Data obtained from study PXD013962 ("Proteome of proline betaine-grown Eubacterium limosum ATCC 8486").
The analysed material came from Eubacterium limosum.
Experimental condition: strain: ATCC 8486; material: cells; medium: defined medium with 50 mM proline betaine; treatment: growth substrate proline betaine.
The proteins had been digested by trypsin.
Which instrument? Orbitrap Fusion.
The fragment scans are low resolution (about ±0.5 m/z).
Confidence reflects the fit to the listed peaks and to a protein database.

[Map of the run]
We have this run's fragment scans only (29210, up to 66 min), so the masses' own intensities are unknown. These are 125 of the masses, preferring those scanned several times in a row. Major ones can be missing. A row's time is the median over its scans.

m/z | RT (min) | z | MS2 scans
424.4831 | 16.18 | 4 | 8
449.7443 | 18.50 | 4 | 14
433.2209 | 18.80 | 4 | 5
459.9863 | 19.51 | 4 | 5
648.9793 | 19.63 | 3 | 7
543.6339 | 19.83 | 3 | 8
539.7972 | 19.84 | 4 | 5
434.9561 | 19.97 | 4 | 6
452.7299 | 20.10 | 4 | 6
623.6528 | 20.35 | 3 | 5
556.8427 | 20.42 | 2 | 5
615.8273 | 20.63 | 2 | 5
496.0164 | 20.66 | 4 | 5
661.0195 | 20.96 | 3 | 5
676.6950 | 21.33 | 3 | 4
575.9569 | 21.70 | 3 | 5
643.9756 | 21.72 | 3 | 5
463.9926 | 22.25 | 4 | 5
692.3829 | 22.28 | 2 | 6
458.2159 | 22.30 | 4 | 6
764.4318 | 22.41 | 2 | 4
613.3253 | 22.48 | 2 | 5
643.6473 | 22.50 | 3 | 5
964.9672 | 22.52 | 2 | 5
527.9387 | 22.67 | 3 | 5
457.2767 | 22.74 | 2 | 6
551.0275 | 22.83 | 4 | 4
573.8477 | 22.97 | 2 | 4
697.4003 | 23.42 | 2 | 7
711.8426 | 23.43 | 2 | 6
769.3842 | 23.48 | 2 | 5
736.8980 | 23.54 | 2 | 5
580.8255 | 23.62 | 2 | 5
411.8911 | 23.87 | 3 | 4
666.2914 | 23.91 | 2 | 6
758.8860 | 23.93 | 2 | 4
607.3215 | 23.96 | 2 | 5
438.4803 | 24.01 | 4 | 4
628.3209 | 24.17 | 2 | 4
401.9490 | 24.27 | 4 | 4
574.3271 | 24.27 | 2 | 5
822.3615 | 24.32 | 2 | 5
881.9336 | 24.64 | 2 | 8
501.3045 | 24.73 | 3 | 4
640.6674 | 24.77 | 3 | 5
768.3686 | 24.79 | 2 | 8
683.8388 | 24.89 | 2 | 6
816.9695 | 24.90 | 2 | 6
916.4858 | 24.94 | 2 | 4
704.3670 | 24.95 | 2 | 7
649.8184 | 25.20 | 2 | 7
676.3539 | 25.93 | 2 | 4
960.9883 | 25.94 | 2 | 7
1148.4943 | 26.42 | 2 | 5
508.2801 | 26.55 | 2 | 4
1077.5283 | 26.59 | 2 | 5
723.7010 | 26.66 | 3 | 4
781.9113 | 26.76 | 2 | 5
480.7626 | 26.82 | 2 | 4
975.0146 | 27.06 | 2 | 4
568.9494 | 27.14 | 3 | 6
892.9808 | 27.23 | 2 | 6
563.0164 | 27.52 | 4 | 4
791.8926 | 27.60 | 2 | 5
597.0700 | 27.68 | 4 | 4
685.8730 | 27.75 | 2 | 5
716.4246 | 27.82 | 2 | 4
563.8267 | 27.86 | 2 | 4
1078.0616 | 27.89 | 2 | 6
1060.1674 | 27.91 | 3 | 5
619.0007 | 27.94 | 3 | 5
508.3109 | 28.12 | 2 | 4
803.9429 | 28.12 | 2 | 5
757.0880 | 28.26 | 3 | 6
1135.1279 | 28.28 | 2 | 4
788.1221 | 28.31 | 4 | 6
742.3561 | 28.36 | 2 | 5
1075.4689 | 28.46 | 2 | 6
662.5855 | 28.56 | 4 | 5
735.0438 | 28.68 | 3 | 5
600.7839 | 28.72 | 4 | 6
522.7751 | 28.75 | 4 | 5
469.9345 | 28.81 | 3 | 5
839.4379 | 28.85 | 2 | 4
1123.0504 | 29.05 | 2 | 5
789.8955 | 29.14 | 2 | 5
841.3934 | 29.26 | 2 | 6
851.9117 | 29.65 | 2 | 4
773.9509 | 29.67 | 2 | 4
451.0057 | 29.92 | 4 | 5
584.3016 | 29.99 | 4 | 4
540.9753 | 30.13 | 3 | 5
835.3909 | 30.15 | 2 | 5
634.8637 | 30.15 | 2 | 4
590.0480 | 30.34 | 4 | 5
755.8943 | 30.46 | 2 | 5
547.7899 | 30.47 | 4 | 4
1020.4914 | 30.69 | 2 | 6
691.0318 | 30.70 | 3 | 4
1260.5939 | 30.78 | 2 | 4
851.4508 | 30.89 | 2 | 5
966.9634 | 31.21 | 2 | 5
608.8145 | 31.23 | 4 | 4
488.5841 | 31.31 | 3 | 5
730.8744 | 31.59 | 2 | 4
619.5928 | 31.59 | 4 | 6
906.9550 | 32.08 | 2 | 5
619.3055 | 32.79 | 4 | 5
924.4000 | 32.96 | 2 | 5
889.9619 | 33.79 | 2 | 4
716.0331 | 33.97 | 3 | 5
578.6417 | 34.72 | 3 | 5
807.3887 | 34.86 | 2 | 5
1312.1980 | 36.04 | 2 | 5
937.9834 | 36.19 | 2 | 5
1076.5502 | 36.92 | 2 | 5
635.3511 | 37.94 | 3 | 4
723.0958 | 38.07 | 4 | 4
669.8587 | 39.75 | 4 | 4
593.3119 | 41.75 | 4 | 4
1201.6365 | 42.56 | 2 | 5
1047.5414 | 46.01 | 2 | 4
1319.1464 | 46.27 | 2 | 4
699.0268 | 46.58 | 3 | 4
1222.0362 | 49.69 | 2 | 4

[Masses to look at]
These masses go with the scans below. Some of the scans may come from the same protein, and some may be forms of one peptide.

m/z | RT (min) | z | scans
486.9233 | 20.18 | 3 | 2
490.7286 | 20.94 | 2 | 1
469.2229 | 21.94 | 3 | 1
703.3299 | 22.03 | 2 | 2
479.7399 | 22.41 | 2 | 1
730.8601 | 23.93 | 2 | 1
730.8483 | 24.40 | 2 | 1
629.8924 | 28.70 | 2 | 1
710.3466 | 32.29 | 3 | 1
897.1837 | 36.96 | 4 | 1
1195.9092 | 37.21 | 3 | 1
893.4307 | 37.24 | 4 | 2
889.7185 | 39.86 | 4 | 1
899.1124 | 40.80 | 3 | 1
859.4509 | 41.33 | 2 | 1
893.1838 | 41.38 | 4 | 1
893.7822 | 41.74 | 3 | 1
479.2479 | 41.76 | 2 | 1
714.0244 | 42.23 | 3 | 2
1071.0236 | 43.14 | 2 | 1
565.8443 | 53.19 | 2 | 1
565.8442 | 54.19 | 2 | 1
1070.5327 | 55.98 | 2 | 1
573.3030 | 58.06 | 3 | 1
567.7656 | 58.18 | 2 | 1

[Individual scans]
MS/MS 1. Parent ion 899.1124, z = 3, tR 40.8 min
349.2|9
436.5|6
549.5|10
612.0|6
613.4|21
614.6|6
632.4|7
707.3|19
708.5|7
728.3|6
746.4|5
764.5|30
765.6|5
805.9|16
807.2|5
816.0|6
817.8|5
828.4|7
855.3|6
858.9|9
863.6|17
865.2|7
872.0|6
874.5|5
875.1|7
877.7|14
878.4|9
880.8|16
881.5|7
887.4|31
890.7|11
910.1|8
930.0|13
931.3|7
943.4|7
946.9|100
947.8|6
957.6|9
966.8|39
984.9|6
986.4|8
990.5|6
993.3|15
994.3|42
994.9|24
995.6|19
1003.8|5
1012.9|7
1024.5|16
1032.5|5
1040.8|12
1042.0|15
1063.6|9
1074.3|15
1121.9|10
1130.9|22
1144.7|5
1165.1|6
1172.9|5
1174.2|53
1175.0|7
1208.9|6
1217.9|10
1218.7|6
Candidates, best first:
1. GM[Oxidation]ASPENFKLLEDLADALGGTISSSR, 0.90
Identified fragments:
mz,ion
1174.2,b23++
966.8,b18++
764.5,y8
994.9,b19++
1130.9,b22++
707.3,y7
1074.3,b21++
877.7,y9
549.5,y5
1121.9,b22-H2O++
1217.9,b24++
1063.6,y11
349.2,y3
957.6,b18-H2O++
986.4,b19-H2O++
910.1,b17++
708.5,y7 M+1
632.4,y6-H2O
436.5,y4
765.6,y8 M+1

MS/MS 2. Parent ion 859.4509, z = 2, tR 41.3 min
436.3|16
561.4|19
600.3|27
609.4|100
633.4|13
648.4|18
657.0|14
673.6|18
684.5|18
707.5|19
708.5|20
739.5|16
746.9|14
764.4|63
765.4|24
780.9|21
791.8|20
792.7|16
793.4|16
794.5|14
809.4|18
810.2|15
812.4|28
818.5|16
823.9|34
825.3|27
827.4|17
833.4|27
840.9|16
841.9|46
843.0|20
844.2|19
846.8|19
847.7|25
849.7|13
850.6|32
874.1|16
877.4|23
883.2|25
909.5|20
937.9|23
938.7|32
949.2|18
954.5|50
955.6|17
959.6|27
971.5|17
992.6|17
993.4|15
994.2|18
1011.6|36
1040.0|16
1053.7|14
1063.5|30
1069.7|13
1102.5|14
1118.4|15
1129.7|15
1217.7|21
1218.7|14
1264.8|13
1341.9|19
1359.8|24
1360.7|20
Relative to scan 1, this peptide measures about 977.43 Da lighter. Shared peaks include that scan's y4, y7, y8, y9 and y11.
Candidates, best first:
1. LLEDLADALGGTISSSR, 0.90
Identified fragments:
mz,ion
764.4,y8
954.5,b9
1011.6,b10
850.6,prec-H2O++
1063.5,y11
765.4,y8 M+1
877.4,y9
707.5,y7
955.6,b9 M+1
436.3,y4
633.4,y6-NH3

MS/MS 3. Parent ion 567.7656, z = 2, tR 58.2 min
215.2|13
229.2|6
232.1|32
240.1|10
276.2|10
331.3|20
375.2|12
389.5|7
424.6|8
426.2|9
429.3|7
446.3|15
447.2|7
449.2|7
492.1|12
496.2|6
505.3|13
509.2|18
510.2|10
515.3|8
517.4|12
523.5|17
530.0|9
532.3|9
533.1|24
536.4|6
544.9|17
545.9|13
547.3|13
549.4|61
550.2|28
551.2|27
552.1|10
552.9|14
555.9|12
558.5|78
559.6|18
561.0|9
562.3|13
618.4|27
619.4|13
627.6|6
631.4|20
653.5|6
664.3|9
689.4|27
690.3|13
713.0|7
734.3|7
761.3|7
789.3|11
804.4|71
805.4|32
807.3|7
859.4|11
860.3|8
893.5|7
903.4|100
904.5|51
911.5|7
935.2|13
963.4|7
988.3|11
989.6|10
Candidates, best first:
1. AC[Carbamidomethyl]VDAGWVEK, 0.99
Identified fragments:
mz,ion
903.4,y8
558.5,prec-H2O++
804.4,y7
904.5,y8 M+1
232.1,b2
805.4,y7 M+1
689.4,y6
618.4,y5
331.3,b3
446.3,b4
690.3,y6 M+1
619.4,y5 M+1
375.2,y3
517.4,b5
988.3,b9
859.4,b8
276.2,y2
532.3,y9++
429.3,b4-NH3

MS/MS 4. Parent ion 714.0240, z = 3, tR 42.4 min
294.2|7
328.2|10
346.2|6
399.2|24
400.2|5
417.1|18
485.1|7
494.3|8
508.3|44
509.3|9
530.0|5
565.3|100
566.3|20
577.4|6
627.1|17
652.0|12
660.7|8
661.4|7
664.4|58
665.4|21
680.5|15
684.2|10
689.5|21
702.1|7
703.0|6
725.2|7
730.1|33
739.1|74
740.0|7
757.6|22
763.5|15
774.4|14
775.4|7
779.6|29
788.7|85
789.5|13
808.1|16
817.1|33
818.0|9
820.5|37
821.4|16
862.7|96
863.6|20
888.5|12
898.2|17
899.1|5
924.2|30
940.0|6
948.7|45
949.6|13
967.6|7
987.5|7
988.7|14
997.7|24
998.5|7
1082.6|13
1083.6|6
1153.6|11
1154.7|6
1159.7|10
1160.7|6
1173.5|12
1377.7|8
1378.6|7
Candidates, best first:
1. DETAPIFNVADFGVVGDVFK, 0.99
Identified fragments:
mz,ion
565.3,y5
862.7,y16++
788.7,b15++
739.1,b14++
664.4,y6
948.7,y18++
508.3,y4
820.5,y8
817.1,b16++
730.1,b14-H2O++
924.2,b18++
779.6,b15-H2O++
997.7,b19++
399.2,b4-H2O
757.6,y14++
665.4,y6 M+1
689.5,b13++
566.3,y5 M+1
417.1,b4
627.1,y12++
898.2,y17++
808.1,b16-H2O++
821.4,y8 M+1
680.5,b13-H2O++
763.5,y7
774.4,b7
988.7,b19-H2O++
1082.6,y10
888.5,b8
652.0,b12-H2O++
1173.5,b11
1153.6,y11
684.2,y13++
328.2,b3-H2O
509.3,y4 M+1
660.7,b12++
1377.7,b13
494.3,b9++
987.5,b9
1378.6,b13 M+1
967.6,y9
294.2,y2
775.4,b7 M+1
1154.7,y11 M+1
577.4,y11++
1083.6,y10 M+1
346.2,b3
400.2,b4-H2O M+1
530.0,b10++

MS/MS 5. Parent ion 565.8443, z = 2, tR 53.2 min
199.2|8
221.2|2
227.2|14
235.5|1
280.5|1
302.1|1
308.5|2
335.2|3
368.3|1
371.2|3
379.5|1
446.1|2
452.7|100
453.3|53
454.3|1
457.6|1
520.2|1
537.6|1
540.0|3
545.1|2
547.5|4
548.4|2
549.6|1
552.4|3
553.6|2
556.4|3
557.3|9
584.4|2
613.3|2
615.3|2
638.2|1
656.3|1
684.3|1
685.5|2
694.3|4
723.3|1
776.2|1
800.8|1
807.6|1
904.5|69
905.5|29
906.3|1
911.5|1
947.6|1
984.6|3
Candidates, best first:
1. ILPLFTEAVK, 0.99
Identified fragments:
mz,ion
452.7,y8++
904.5,y8
905.5,y8 M+1
227.2,b2
199.2,a2
547.5,y5
694.3,y6
556.4,a5
984.6,b9
685.5,b6
446.1,y4
584.4,b5

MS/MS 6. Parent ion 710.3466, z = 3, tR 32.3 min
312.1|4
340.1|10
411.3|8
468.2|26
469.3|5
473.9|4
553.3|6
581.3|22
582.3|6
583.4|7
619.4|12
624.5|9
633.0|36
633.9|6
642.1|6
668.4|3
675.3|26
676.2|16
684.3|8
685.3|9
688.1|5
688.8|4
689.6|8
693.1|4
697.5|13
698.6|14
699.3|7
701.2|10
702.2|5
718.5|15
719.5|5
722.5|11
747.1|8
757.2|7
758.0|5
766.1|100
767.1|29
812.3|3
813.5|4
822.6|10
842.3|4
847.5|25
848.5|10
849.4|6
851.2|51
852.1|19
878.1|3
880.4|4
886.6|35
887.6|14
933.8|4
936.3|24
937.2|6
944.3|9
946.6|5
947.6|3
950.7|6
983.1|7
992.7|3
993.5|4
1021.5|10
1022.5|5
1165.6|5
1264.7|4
Candidates, best first:
1. EEVAGLSDHMNVEVMEIVK, 0.99
Identified fragments:
mz,ion
766.1,y13++
851.2,y15++
633.0,b12-H2O++
886.6,y16++
468.2,b5-H2O
847.5,y7
936.3,y17++
581.3,b6-H2O
718.5,y6
697.5,b13-H2O++
619.4,y5
722.5,y12++
340.1,b3-H2O
848.5,y7 M+1
822.6,y14++
624.5,y17+++
411.3,b4-H2O
582.3,b6-H2O M+1
642.1,b12++
946.6,y8
1165.6,b11-H2O
719.5,y6 M+1
469.3,b5-H2O M+1
1264.7,b12-H2O
473.9,y8++
947.6,y8 M+1
668.4,b7-H2O

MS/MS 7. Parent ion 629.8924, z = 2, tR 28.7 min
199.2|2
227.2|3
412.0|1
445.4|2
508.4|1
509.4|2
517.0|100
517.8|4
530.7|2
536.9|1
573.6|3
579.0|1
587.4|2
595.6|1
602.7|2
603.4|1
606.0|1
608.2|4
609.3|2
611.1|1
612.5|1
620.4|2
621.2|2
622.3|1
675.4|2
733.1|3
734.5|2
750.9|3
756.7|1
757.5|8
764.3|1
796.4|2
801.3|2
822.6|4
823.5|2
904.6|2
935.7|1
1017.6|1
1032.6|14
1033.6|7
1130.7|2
Against scan 5, this peptide measures about 128.10 Da heavier. Shared peaks include that scan's b2. Shifted by that mass, divided by the ion's charge: that scan's y5 to 675.4 (y6 here), y6 to 822.6 (y7 here), y8 to 1032.6 (y9 here), y8++ to 517.0 (y9++ here).
Candidates, best first:
1. ILPLFTEAVKK, 0.99
Identified fragments:
mz,ion
517.0,y9++
1032.6,y9
1033.6,y9 M+1
822.6,y7
227.2,b2
573.6,y10++
675.4,y6
823.5,y7 M+1

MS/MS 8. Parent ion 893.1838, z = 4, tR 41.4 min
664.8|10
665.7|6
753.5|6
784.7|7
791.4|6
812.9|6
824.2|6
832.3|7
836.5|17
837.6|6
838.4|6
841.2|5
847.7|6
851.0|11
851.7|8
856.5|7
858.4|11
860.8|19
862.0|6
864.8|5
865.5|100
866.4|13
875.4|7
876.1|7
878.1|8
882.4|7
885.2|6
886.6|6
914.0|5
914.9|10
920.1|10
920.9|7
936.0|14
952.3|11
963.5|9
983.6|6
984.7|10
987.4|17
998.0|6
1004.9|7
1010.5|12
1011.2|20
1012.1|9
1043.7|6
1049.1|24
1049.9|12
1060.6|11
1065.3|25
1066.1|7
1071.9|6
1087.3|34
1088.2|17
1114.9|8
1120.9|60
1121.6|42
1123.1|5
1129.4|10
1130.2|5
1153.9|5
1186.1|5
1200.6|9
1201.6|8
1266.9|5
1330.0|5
Candidates, best first:
1. LPTNDAAEC[Carbamidomethyl]EVIKEEVAGLSDHMNVEVMEIVK, 0.99
Identified fragments:
mz,ion
1120.9,y30+++
1121.6,b21++
1087.3,y29+++
1065.3,y19++
1049.1,y28+++
1060.6,y9
984.7,b27+++
1129.4,y20++
1200.6,b11
1201.6,b11 M+1
886.6,y16++

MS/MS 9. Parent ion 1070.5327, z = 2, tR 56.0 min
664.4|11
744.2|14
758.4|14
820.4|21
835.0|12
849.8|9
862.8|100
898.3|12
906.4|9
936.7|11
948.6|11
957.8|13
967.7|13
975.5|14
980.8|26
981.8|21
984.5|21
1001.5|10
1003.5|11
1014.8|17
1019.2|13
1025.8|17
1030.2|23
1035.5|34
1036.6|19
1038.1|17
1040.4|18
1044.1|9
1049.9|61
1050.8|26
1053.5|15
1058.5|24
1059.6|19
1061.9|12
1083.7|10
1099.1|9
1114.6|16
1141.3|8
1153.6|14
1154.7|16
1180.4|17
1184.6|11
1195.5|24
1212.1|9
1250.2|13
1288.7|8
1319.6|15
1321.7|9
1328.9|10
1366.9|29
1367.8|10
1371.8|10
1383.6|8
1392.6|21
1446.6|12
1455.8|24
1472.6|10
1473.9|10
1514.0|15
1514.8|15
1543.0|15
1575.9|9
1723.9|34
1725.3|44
Same neutral mass as scan 4, at another charge, but 14 min later. Shared peaks include scan 4's y6, y8, y9, y11, y16++ and y18++.
Candidates, best first:
1. DETAPIFNVADFGVVGDVFK, 0.99
Identified fragments:
mz,ion
862.8,y16++
1723.9,y16
1058.5,b10
820.4,y8
1059.6,b10 M+1
1040.4,b10-H2O
1153.6,y11
967.7,y9
948.6,y18++
664.4,y6
1575.9,b15

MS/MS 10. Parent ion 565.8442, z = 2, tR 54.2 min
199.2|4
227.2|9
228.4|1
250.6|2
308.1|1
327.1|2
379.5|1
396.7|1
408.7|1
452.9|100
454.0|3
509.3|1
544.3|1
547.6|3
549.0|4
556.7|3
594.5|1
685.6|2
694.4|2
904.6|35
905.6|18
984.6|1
The same precursor as scan 5. Recurring here: scan 5's b2, b6, b9, y8 and y8++.
Candidates, best first:
1. ILPLFTEAVK, 0.99
Identified fragments:
mz,ion
452.9,y8++
904.6,y8
905.6,y8 M+1
227.2,b2
199.2,a2
556.7,prec-H2O++
685.6,b6
984.6,b9

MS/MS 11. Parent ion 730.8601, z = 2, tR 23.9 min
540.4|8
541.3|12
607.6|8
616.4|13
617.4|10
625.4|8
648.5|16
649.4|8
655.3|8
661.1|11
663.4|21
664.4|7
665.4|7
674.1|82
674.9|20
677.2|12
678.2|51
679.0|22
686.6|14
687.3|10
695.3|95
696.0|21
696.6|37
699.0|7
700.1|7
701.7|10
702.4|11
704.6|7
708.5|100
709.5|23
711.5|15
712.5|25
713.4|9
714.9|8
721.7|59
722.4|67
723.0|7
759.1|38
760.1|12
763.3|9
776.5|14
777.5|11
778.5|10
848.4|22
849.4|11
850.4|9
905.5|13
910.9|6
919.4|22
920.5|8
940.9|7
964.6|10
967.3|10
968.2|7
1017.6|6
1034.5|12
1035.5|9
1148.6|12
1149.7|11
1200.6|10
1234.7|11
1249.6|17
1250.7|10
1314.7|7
Candidates, best first:
1. LPTNDAAEC[Carbamidomethyl]EVIK as its M+1 isotope, 0.99
Identified fragments:
mz,ion
674.1,y12++
721.7,prec-H2O++
919.4,y8
848.4,y7
1249.6,y11
648.5,y5
1034.5,y9
1148.6,y10
541.3,b5
849.4,y7 M+1
1250.7,y11 M+1
1200.6,b11
1035.5,y9 M+1
625.4,y11++
920.5,y8 M+1
649.4,y5 M+1
655.3,a7
665.4,b7-H2O

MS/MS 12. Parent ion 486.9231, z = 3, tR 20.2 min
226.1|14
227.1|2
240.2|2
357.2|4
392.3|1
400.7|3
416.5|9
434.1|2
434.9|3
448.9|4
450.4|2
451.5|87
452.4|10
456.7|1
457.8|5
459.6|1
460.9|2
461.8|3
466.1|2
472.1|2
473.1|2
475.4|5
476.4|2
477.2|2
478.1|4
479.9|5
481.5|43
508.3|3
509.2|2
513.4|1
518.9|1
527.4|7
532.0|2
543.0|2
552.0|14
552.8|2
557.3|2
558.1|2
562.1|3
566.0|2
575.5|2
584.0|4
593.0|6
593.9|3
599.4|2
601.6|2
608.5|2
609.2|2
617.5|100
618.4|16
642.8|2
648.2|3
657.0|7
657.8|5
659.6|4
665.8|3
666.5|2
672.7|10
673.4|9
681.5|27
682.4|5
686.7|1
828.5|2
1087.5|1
Candidates, best first:
1. PQMSTVRPGVMQK, 0.99
Identified fragments:
mz,ion
617.5,y11++
681.5,y12++
226.1,b2
552.0,y10++
672.7,y12-H2O++
657.0,b12++
593.0,b11++
457.8,y8++
659.6,y6
357.2,b3
400.7,b7++
508.3,y9++

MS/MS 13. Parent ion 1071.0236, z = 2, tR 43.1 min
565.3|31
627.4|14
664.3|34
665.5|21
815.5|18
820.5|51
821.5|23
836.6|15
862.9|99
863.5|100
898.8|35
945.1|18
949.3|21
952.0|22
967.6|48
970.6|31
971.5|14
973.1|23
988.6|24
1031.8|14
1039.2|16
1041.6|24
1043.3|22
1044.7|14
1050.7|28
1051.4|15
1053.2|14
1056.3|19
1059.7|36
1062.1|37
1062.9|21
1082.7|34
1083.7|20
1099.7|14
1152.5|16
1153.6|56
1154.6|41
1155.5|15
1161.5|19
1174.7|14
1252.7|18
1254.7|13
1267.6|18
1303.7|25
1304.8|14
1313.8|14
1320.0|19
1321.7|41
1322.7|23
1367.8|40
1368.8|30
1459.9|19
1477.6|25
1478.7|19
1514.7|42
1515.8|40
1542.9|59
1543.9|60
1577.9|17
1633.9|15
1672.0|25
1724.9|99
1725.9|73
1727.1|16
Against scan 9, the neutral mass is about 0.98 Da heavier. Recurring here: scan 9's y6, y8, y9, y11 and y16++.
Candidates, best first:
1. DETAPIFN[Deamidated]VADFGVVGDVFK, 0.98
Identified fragments:
mz,ion
862.9,y16++
1724.9,y16
1725.9,y16 M+1
1153.6,y11
820.5,y8
967.6,y9
1514.7,y14
1321.7,b12
1154.6,y11 M+1
1367.8,y13
1515.8,y14 M+1
1062.1,prec-H2O++
1059.7,b10
898.8,y17++
664.3,y6
1082.7,y10
565.3,y5
970.6,b9-H2O
1368.8,y13 M+1
1477.6,b14
1303.7,b12-H2O
988.6,b9
1041.6,b10-H2O
1322.7,b12 M+1
821.5,y8 M+1
949.3,y18++
1083.7,y10 M+1
1478.7,b14 M+1
1252.7,y12
1633.9,b16
1174.7,b11
1304.8,b12-H2O M+1
627.4,b6

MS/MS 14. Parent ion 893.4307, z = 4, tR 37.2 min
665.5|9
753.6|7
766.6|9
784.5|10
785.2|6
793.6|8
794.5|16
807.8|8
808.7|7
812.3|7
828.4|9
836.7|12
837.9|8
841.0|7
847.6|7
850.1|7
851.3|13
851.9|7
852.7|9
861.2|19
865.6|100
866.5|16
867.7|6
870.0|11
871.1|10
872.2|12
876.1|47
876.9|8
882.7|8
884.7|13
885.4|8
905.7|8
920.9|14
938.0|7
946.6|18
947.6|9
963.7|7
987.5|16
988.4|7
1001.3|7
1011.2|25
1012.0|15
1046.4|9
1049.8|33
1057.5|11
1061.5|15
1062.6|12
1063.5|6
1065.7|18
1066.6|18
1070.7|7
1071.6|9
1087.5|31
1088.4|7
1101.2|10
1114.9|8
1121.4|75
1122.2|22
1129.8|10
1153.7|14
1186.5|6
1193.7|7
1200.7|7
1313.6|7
Against scan 8, this peptide measures about 0.99 Da heavier. Shared peaks include scan 8's y19++, y20++ and y29+++.
Candidates, best first:
1. LPTNDAAEC[Carbamidomethyl]EVIKEEVAGLSDHMN[Deamidated]VEVMEIVK, 0.95
Identified fragments:
mz,ion
1121.4,b21++ or y30+++
876.1,b24+++
1087.5,y29+++
946.6,y8
1065.7,y19++
987.5,y26+++
794.5,b8-H2O
1061.5,y9
1062.6,y9 M+1
1129.8,y20++
947.6,y8 M+1
766.6,y13++
1313.6,b12
847.6,y7
812.3,b8

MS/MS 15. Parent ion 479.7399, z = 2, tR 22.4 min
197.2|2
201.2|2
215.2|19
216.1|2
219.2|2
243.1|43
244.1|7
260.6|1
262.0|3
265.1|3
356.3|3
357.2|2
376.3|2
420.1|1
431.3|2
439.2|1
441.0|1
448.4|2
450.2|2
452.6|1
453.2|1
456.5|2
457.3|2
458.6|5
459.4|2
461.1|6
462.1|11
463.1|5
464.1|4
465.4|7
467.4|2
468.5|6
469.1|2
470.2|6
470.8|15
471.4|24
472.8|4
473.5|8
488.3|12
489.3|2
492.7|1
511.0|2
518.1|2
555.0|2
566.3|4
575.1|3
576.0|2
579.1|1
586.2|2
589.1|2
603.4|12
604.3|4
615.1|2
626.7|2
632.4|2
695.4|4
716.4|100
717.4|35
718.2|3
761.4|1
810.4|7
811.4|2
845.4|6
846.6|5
Candidates, best first:
1. LEIN[Deamidated]PEDK, 0.98
Identified fragments:
mz,ion
716.4,y6
243.1,b2
717.4,y6 M+1
215.2,a2
470.8,prec-H2O++
603.4,y5
488.3,y4
845.4,y7
470.2,y4-H2O
604.3,y5 M+1
356.3,b3
262.0,y2
489.3,y4 M+1

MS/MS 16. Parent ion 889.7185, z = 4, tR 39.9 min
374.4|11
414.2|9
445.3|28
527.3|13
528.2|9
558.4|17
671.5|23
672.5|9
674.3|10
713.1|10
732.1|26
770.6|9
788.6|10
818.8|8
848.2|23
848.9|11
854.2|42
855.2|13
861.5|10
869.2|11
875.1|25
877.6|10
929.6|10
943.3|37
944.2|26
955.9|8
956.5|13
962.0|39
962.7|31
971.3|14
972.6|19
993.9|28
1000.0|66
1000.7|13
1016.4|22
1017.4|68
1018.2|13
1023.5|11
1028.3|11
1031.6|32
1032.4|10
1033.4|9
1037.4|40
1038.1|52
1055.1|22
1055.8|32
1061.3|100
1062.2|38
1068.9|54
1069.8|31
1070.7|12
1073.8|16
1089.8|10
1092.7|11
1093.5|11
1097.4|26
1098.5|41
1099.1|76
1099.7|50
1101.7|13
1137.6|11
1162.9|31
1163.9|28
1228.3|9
Candidates, best first:
1. TVRPNLYIAC[Carbamidomethyl]GISGAIQHLAGMEESDVIIAINK as its M+2 isotope, 0.85
2. other, 0.15
Identified fragments:
mz,ion
1068.9,b20++
1098.5,y21++
1037.4,b29+++
962.0,b27+++
1162.9,b22++
445.3,y4
1097.4,b21++
671.5,y6
1055.1,y20++
972.6,y9
558.4,y5
1101.7,y10
374.4,y3
672.5,y6 M+1
770.6,y7

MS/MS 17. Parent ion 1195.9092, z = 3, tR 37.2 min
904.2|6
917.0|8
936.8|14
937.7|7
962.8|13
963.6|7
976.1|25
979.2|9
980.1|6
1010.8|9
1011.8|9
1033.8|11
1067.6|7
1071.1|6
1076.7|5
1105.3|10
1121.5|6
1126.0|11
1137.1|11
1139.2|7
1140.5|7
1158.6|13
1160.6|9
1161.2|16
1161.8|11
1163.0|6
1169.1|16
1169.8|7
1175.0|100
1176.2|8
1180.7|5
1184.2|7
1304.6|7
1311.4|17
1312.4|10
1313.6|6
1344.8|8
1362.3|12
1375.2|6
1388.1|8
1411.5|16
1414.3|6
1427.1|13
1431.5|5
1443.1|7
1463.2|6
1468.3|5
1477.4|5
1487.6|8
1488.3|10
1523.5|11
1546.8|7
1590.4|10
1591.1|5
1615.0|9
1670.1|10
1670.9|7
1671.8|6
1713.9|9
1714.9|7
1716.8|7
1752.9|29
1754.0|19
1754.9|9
Compared with scan 8, this peptide measures about 16.00 Da heavier. Shared peaks include scan 8's b21++. Shifted by that mass, divided by the ion's charge: scan 8's y20++ to 1137.1, y30+++ to 1126.0.
Candidates, best first:
1. LPTNDAAEC[Carbamidomethyl]EVIKEEVAGLSDHMNVEVM[Oxidation]EIVK, 0.85
2. other, 0.15
Identified fragments:
mz,ion
1158.6,y31+++
1427.1,b26++
1362.3,b25++
1523.5,y27++
1033.8,b28+++
1137.1,y20++
1126.0,y30+++
1487.6,y26++
1344.8,y11
1546.8,y13
1716.8,y15
1121.5,b21++

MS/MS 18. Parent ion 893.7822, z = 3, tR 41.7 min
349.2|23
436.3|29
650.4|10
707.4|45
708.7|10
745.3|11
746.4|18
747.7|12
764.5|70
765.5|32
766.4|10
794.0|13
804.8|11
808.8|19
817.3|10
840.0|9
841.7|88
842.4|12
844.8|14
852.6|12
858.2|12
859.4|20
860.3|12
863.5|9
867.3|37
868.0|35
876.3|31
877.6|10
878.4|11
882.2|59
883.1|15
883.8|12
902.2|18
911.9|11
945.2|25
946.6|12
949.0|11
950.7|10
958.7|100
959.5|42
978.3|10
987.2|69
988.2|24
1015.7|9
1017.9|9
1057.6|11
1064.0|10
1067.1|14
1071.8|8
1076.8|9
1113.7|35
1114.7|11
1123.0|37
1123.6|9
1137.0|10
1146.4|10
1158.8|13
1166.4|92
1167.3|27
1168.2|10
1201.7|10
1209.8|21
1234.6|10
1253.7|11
Compared with scan 1, the neutral mass is about 15.99 Da lighter. Recurring here: scan 1's y3, y4, y7, y8 and y9. Shifted by that mass, divided by the ion's charge: scan 1's b17++ to 902.2, b18++ to 958.7, b19++ to 987.2, b22++ to 1123.0, b23++ to 1166.4.
Candidates, best first:
1. GMASPENFKLLEDLADALGGTISSSR, 0.90
Identified fragments:
mz,ion
958.7,b18++
1166.4,b23++
764.5,y8
987.2,b19++
707.4,y7
1123.0,b22++
1113.7,b22-H2O++
765.5,y8 M+1
436.3,y4
349.2,y3
1209.8,b24++
859.4,y17++ or y9-H2O
808.8,b15++
902.2,b17++
650.4,y6
877.6,y9
817.3,b8-NH3
1015.7,b20++

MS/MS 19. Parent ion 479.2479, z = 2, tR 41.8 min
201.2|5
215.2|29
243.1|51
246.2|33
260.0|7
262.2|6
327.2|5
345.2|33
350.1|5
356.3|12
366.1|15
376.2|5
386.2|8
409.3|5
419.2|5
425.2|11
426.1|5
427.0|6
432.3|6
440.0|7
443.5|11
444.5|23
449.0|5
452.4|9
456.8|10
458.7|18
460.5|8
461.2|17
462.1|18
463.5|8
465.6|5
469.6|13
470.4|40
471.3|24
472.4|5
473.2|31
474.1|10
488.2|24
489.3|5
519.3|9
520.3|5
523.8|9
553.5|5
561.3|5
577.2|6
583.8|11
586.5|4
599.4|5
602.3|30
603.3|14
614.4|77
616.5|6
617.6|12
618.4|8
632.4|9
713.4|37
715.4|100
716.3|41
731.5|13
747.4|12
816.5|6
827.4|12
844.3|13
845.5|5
Relative to scan 15, this peptide measures about 0.98 Da lighter. Recurring here: that scan's b2, b3, y2 and y4.
Candidates, best first:
1. LEINPEDK, 0.99
Identified fragments:
mz,ion
715.4,y6
243.1,b2
716.3,y6 M+1
470.4,prec-H2O++
602.3,y5
215.2,a2
488.2,y4
603.3,y5 M+1
844.3,y7
827.4,y7-NH3
356.3,b3
262.2,y2
489.3,y4 M+1
845.5,y7 M+1

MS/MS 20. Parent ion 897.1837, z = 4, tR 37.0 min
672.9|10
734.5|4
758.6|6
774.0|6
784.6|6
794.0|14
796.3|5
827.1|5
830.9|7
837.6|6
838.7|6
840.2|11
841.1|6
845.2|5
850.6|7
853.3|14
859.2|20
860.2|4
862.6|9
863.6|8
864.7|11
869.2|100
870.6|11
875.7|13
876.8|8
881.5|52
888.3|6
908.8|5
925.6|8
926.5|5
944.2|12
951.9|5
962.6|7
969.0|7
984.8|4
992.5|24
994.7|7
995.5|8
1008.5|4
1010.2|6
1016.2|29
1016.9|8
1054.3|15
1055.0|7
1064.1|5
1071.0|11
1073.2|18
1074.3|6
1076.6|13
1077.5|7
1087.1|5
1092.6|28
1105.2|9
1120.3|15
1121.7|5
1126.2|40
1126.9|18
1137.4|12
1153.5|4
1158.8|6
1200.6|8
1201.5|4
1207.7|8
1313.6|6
Same neutral mass as scan 17, at another charge and at about the same time. The peaks in common include scan 17's b21++, y20++ and y30+++.
Candidates, best first:
1. LPTNDAAEC[Carbamidomethyl]EVIKEEVAGLSDHMNVEVM[Oxidation]EIVK, 0.98
Identified fragments:
mz,ion
1126.2,y30+++
1016.2,y27+++
992.5,y26+++
859.2,y15++
1073.2,y19++
1054.3,y28+++
794.0,b22+++
875.7,b24+++
1076.6,y9
1137.4,y20++
944.2,y17++
672.9,y11++ or y18+++
925.6,y24+++
1207.7,y10
1200.6,b11
1077.5,y9 M+1
962.6,y8
1313.6,b12
1121.7,b21++
1201.5,b11 M+1
734.5,y6
1008.5,y18++

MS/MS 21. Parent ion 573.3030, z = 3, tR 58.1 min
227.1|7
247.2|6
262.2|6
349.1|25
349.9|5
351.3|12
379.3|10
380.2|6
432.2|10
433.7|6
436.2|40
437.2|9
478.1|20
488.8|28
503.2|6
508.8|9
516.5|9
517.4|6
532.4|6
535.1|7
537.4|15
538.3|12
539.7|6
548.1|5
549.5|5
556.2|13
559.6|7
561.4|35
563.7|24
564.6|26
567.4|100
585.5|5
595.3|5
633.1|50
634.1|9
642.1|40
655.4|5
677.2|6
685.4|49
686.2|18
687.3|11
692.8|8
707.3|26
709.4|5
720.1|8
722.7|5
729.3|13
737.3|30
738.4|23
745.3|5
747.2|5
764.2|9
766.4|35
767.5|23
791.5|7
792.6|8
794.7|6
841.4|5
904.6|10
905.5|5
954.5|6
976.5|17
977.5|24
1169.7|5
The same neutral mass as scan 2, in a different charge state, but 17 min later. Shared peaks include that scan's b9, y4, y7 and y8.
Candidates, best first:
1. LLEDLADALGGTISSSR, 0.99
Identified fragments:
mz,ion
567.4,prec-H2O+++
633.1,b13-H2O++
685.4,b14++
436.2,y4
642.1,b13++
737.3,y15-H2O++
707.3,y7
349.1,y3
478.1,b9++
556.2,a5
729.3,b15++
437.2,y4 M+1
764.2,y8
227.1,b2
262.2,y2
954.5,b9
1169.7,b12
585.5,b12++
841.4,b8
655.4,b6

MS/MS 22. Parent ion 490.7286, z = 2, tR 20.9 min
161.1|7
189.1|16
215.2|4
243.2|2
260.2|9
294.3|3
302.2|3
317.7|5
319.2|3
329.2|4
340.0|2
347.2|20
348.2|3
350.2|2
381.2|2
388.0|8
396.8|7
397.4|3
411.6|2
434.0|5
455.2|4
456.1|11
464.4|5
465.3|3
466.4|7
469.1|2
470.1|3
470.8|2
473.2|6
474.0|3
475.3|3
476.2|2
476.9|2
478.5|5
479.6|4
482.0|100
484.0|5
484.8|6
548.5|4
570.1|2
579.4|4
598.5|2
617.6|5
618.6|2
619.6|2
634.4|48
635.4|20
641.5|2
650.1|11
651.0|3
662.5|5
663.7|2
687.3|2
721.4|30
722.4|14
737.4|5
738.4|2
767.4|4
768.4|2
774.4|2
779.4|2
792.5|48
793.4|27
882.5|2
Candidates, best first:
1. GMASPENFK, 0.98
Identified fragments:
mz,ion
482.0,prec-H2O++
634.4,y5
792.5,y7
721.4,y6
793.4,y7 M+1
347.2,b4
635.4,y5 M+1
189.1,b2
722.4,y6 M+1
260.2,b3
161.1,a2
329.2,b4-H2O
294.3,y2
319.2,a4
774.4,y7-H2O
687.3,b7

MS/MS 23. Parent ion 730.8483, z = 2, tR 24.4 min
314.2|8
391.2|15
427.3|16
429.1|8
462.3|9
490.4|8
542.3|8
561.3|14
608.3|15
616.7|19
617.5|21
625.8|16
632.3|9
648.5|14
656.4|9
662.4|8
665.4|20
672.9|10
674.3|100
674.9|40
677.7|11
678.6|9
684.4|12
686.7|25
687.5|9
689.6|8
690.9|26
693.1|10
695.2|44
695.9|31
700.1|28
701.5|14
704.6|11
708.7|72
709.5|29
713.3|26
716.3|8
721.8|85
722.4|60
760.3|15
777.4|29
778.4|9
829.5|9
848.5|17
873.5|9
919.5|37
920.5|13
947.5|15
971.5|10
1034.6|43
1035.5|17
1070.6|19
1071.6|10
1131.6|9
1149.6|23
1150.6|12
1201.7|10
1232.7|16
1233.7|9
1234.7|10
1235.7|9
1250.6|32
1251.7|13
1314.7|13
Candidates, best first:
1. LPTN[Deamidated]DAAEC[Carbamidomethyl]EVIK, 0.98
Identified fragments:
mz,ion
674.3,y12++
721.8,prec-H2O++
1034.6,y9
919.5,y8
1250.6,y11
777.4,y6
1149.6,y10
848.5,y7
1035.5,y9 M+1
427.3,b4
648.5,y5
920.5,y8 M+1
1314.7,b12
1251.7,y11 M+1
684.4,b7
1150.6,y10 M+1
1201.7,b11
778.4,y6 M+1
1131.6,y10-H2O
656.4,a7
542.3,b5

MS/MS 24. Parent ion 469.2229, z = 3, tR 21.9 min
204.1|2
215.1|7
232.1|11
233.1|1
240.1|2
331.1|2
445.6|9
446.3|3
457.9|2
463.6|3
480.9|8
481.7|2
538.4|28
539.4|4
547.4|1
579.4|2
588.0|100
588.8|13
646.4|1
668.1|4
Compared with scan 3, this peptide measures about 271.13 Da heavier. The peaks in common include that scan's b2, b3 and b4. Moved by the same mass, divided by the ion's charge: that scan's y3 to 646.4 (y5 here), y9++ to 668.1 (y11++ here).
Candidates, best first:
1. AC[Carbamidomethyl]VDAGWVEKDR, 0.99
Identified fragments:
mz,ion
588.0,y10++
538.4,y9++
232.1,b2
445.6,y7++ or y11+++
480.9,y8++
668.1,y11++
446.3,b4
331.1,b3
646.4,y5

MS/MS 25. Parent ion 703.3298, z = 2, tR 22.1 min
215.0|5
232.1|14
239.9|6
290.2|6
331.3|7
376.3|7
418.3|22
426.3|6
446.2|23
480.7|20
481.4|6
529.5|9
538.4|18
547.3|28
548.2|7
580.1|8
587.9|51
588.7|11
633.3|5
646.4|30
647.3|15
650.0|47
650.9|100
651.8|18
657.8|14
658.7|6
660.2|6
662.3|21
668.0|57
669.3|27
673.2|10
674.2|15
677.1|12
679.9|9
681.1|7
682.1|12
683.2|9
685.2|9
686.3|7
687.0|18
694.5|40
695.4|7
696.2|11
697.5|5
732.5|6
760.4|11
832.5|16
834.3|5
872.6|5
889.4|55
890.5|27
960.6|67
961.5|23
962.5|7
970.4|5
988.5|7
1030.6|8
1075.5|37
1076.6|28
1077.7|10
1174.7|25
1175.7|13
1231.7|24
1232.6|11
The same neutral mass as scan 24, at another charge and at about the same time. Shared peaks include that scan's b2, b3, b4, y5, y8++, y9++, y10++ and y11++.
Candidates, best first:
1. AC[Carbamidomethyl]VDAGWVEKDR, 0.99
Identified fragments:
mz,ion
960.6,y8
668.0,y11++
889.4,y7
587.9,y10++
694.5,prec-H2O++
1075.5,y9
646.4,y5
547.3,y4
1076.6,y9 M+1
890.5,y7 M+1
1174.7,y10
1231.7,b11
961.5,y8 M+1
446.2,b4
418.3,y3
480.7,y8++
538.4,y9++
832.5,y6
647.3,y5 M+1
232.1,b2
1175.7,y10 M+1
1232.6,b11 M+1
760.4,b7
548.2,y4 M+1
331.3,b3
988.5,b9
290.2,y2
872.6,y7-NH3
215.0,b2-NH3
970.4,b9-H2O

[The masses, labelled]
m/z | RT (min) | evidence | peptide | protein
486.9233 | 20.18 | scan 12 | PQMSTVRPGVMQK | Electron transfer flavoprotein subunit alpha (A0A0U3GD27)
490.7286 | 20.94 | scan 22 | GMASPENFK | Electron transfer flavoprotein subunit alpha (A0A0U3GD27)
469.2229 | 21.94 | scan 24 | AC[Carbamidomethyl]VDAGWVEKDR | Electron transfer flavoprotein subunit alpha (A0A0U3GD27)
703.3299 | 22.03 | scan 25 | AC[Carbamidomethyl]VDAGWVEKDR | Electron transfer flavoprotein subunit alpha (A0A0U3GD27)
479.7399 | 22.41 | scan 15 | LEIN[Deamidated]PEDK | Electron transfer flavoprotein subunit alpha (A0A0U3GD27)
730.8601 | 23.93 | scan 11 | LPTNDAAEC[Carbamidomethyl]EVIK as its M+1 isotope | Electron transfer flavoprotein subunit alpha (A0A0U3GD27)
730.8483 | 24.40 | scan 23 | LPTN[Deamidated]DAAEC[Carbamidomethyl]EVIK | Electron transfer flavoprotein subunit alpha (A0A0U3GD27)
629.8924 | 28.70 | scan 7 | ILPLFTEAVKK | Electron transfer flavoprotein subunit alpha (A0A0U3GD27)
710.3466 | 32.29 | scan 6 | EEVAGLSDHMNVEVMEIVK | Electron transfer flavoprotein subunit alpha (A0A0U3GD27)
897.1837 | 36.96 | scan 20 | LPTNDAAEC[Carbamidomethyl]EVIKEEVAGLSDHMNVEVM[Oxidation]EIVK | Electron transfer flavoprotein subunit alpha (A0A0U3GD27)
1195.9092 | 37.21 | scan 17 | LPTNDAAEC[Carbamidomethyl]EVIKEEVAGLSDHMNVEVM[Oxidation]EIVK | Electron transfer flavoprotein subunit alpha (A0A0U3GD27)
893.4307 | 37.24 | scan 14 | LPTNDAAEC[Carbamidomethyl]EVIKEEVAGLSDHMN[Deamidated]VEVMEIVK | Electron transfer flavoprotein subunit alpha (A0A0U3GD27)
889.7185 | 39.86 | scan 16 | TVRPNLYIAC[Carbamidomethyl]GISGAIQHLAGMEESDVIIAINK as its M+2 isotope | Electron transfer flavoprotein subunit alpha (A0A0U3GD27)
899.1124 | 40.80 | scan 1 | GM[Oxidation]ASPENFKLLEDLADALGGTISSSR | Electron transfer flavoprotein subunit alpha (A0A0U3GD27)
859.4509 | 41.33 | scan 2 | LLEDLADALGGTISSSR | Electron transfer flavoprotein subunit alpha (A0A0U3GD27)
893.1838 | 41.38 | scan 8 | LPTNDAAEC[Carbamidomethyl]EVIKEEVAGLSDHMNVEVMEIVK | Electron transfer flavoprotein subunit alpha (A0A0U3GD27)
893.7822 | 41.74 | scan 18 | GMASPENFKLLEDLADALGGTISSSR | Electron transfer flavoprotein subunit alpha (A0A0U3GD27)
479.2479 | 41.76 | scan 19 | LEINPEDK | Electron transfer flavoprotein subunit alpha (A0A0U3GD27)
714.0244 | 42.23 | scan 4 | DETAPIFNVADFGVVGDVFK | Electron transfer flavoprotein subunit alpha (A0A0U3GD27)
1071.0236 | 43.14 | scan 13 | DETAPIFN[Deamidated]VADFGVVGDVFK | Electron transfer flavoprotein subunit alpha (A0A0U3GD27)
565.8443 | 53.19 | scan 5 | ILPLFTEAVK | Electron transfer flavoprotein subunit alpha (A0A0U3GD27)
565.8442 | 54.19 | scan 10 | ILPLFTEAVK | Electron transfer flavoprotein subunit alpha (A0A0U3GD27)
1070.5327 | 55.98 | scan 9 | DETAPIFNVADFGVVGDVFK | Electron transfer flavoprotein subunit alpha (A0A0U3GD27)
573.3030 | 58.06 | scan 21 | LLEDLADALGGTISSSR | Electron transfer flavoprotein subunit alpha (A0A0U3GD27)
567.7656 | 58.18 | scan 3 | AC[Carbamidomethyl]VDAGWVEK | Electron transfer flavoprotein subunit alpha (A0A0U3GD27)

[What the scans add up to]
- Scans 1, 2, 3, 4, 5, 6, 7, 8, 9, 10, 11, 12, 13, 14, 15, 16, 17, 18, 19, 20, 21, 22, 23, 24 and 25: 14 peptides of Electron transfer flavoprotein subunit alpha (B2M23_01170, A0A0U3GD27). These scans cover residues 128-135, 159-203, 223-260 and 268-331 of its 336 residues.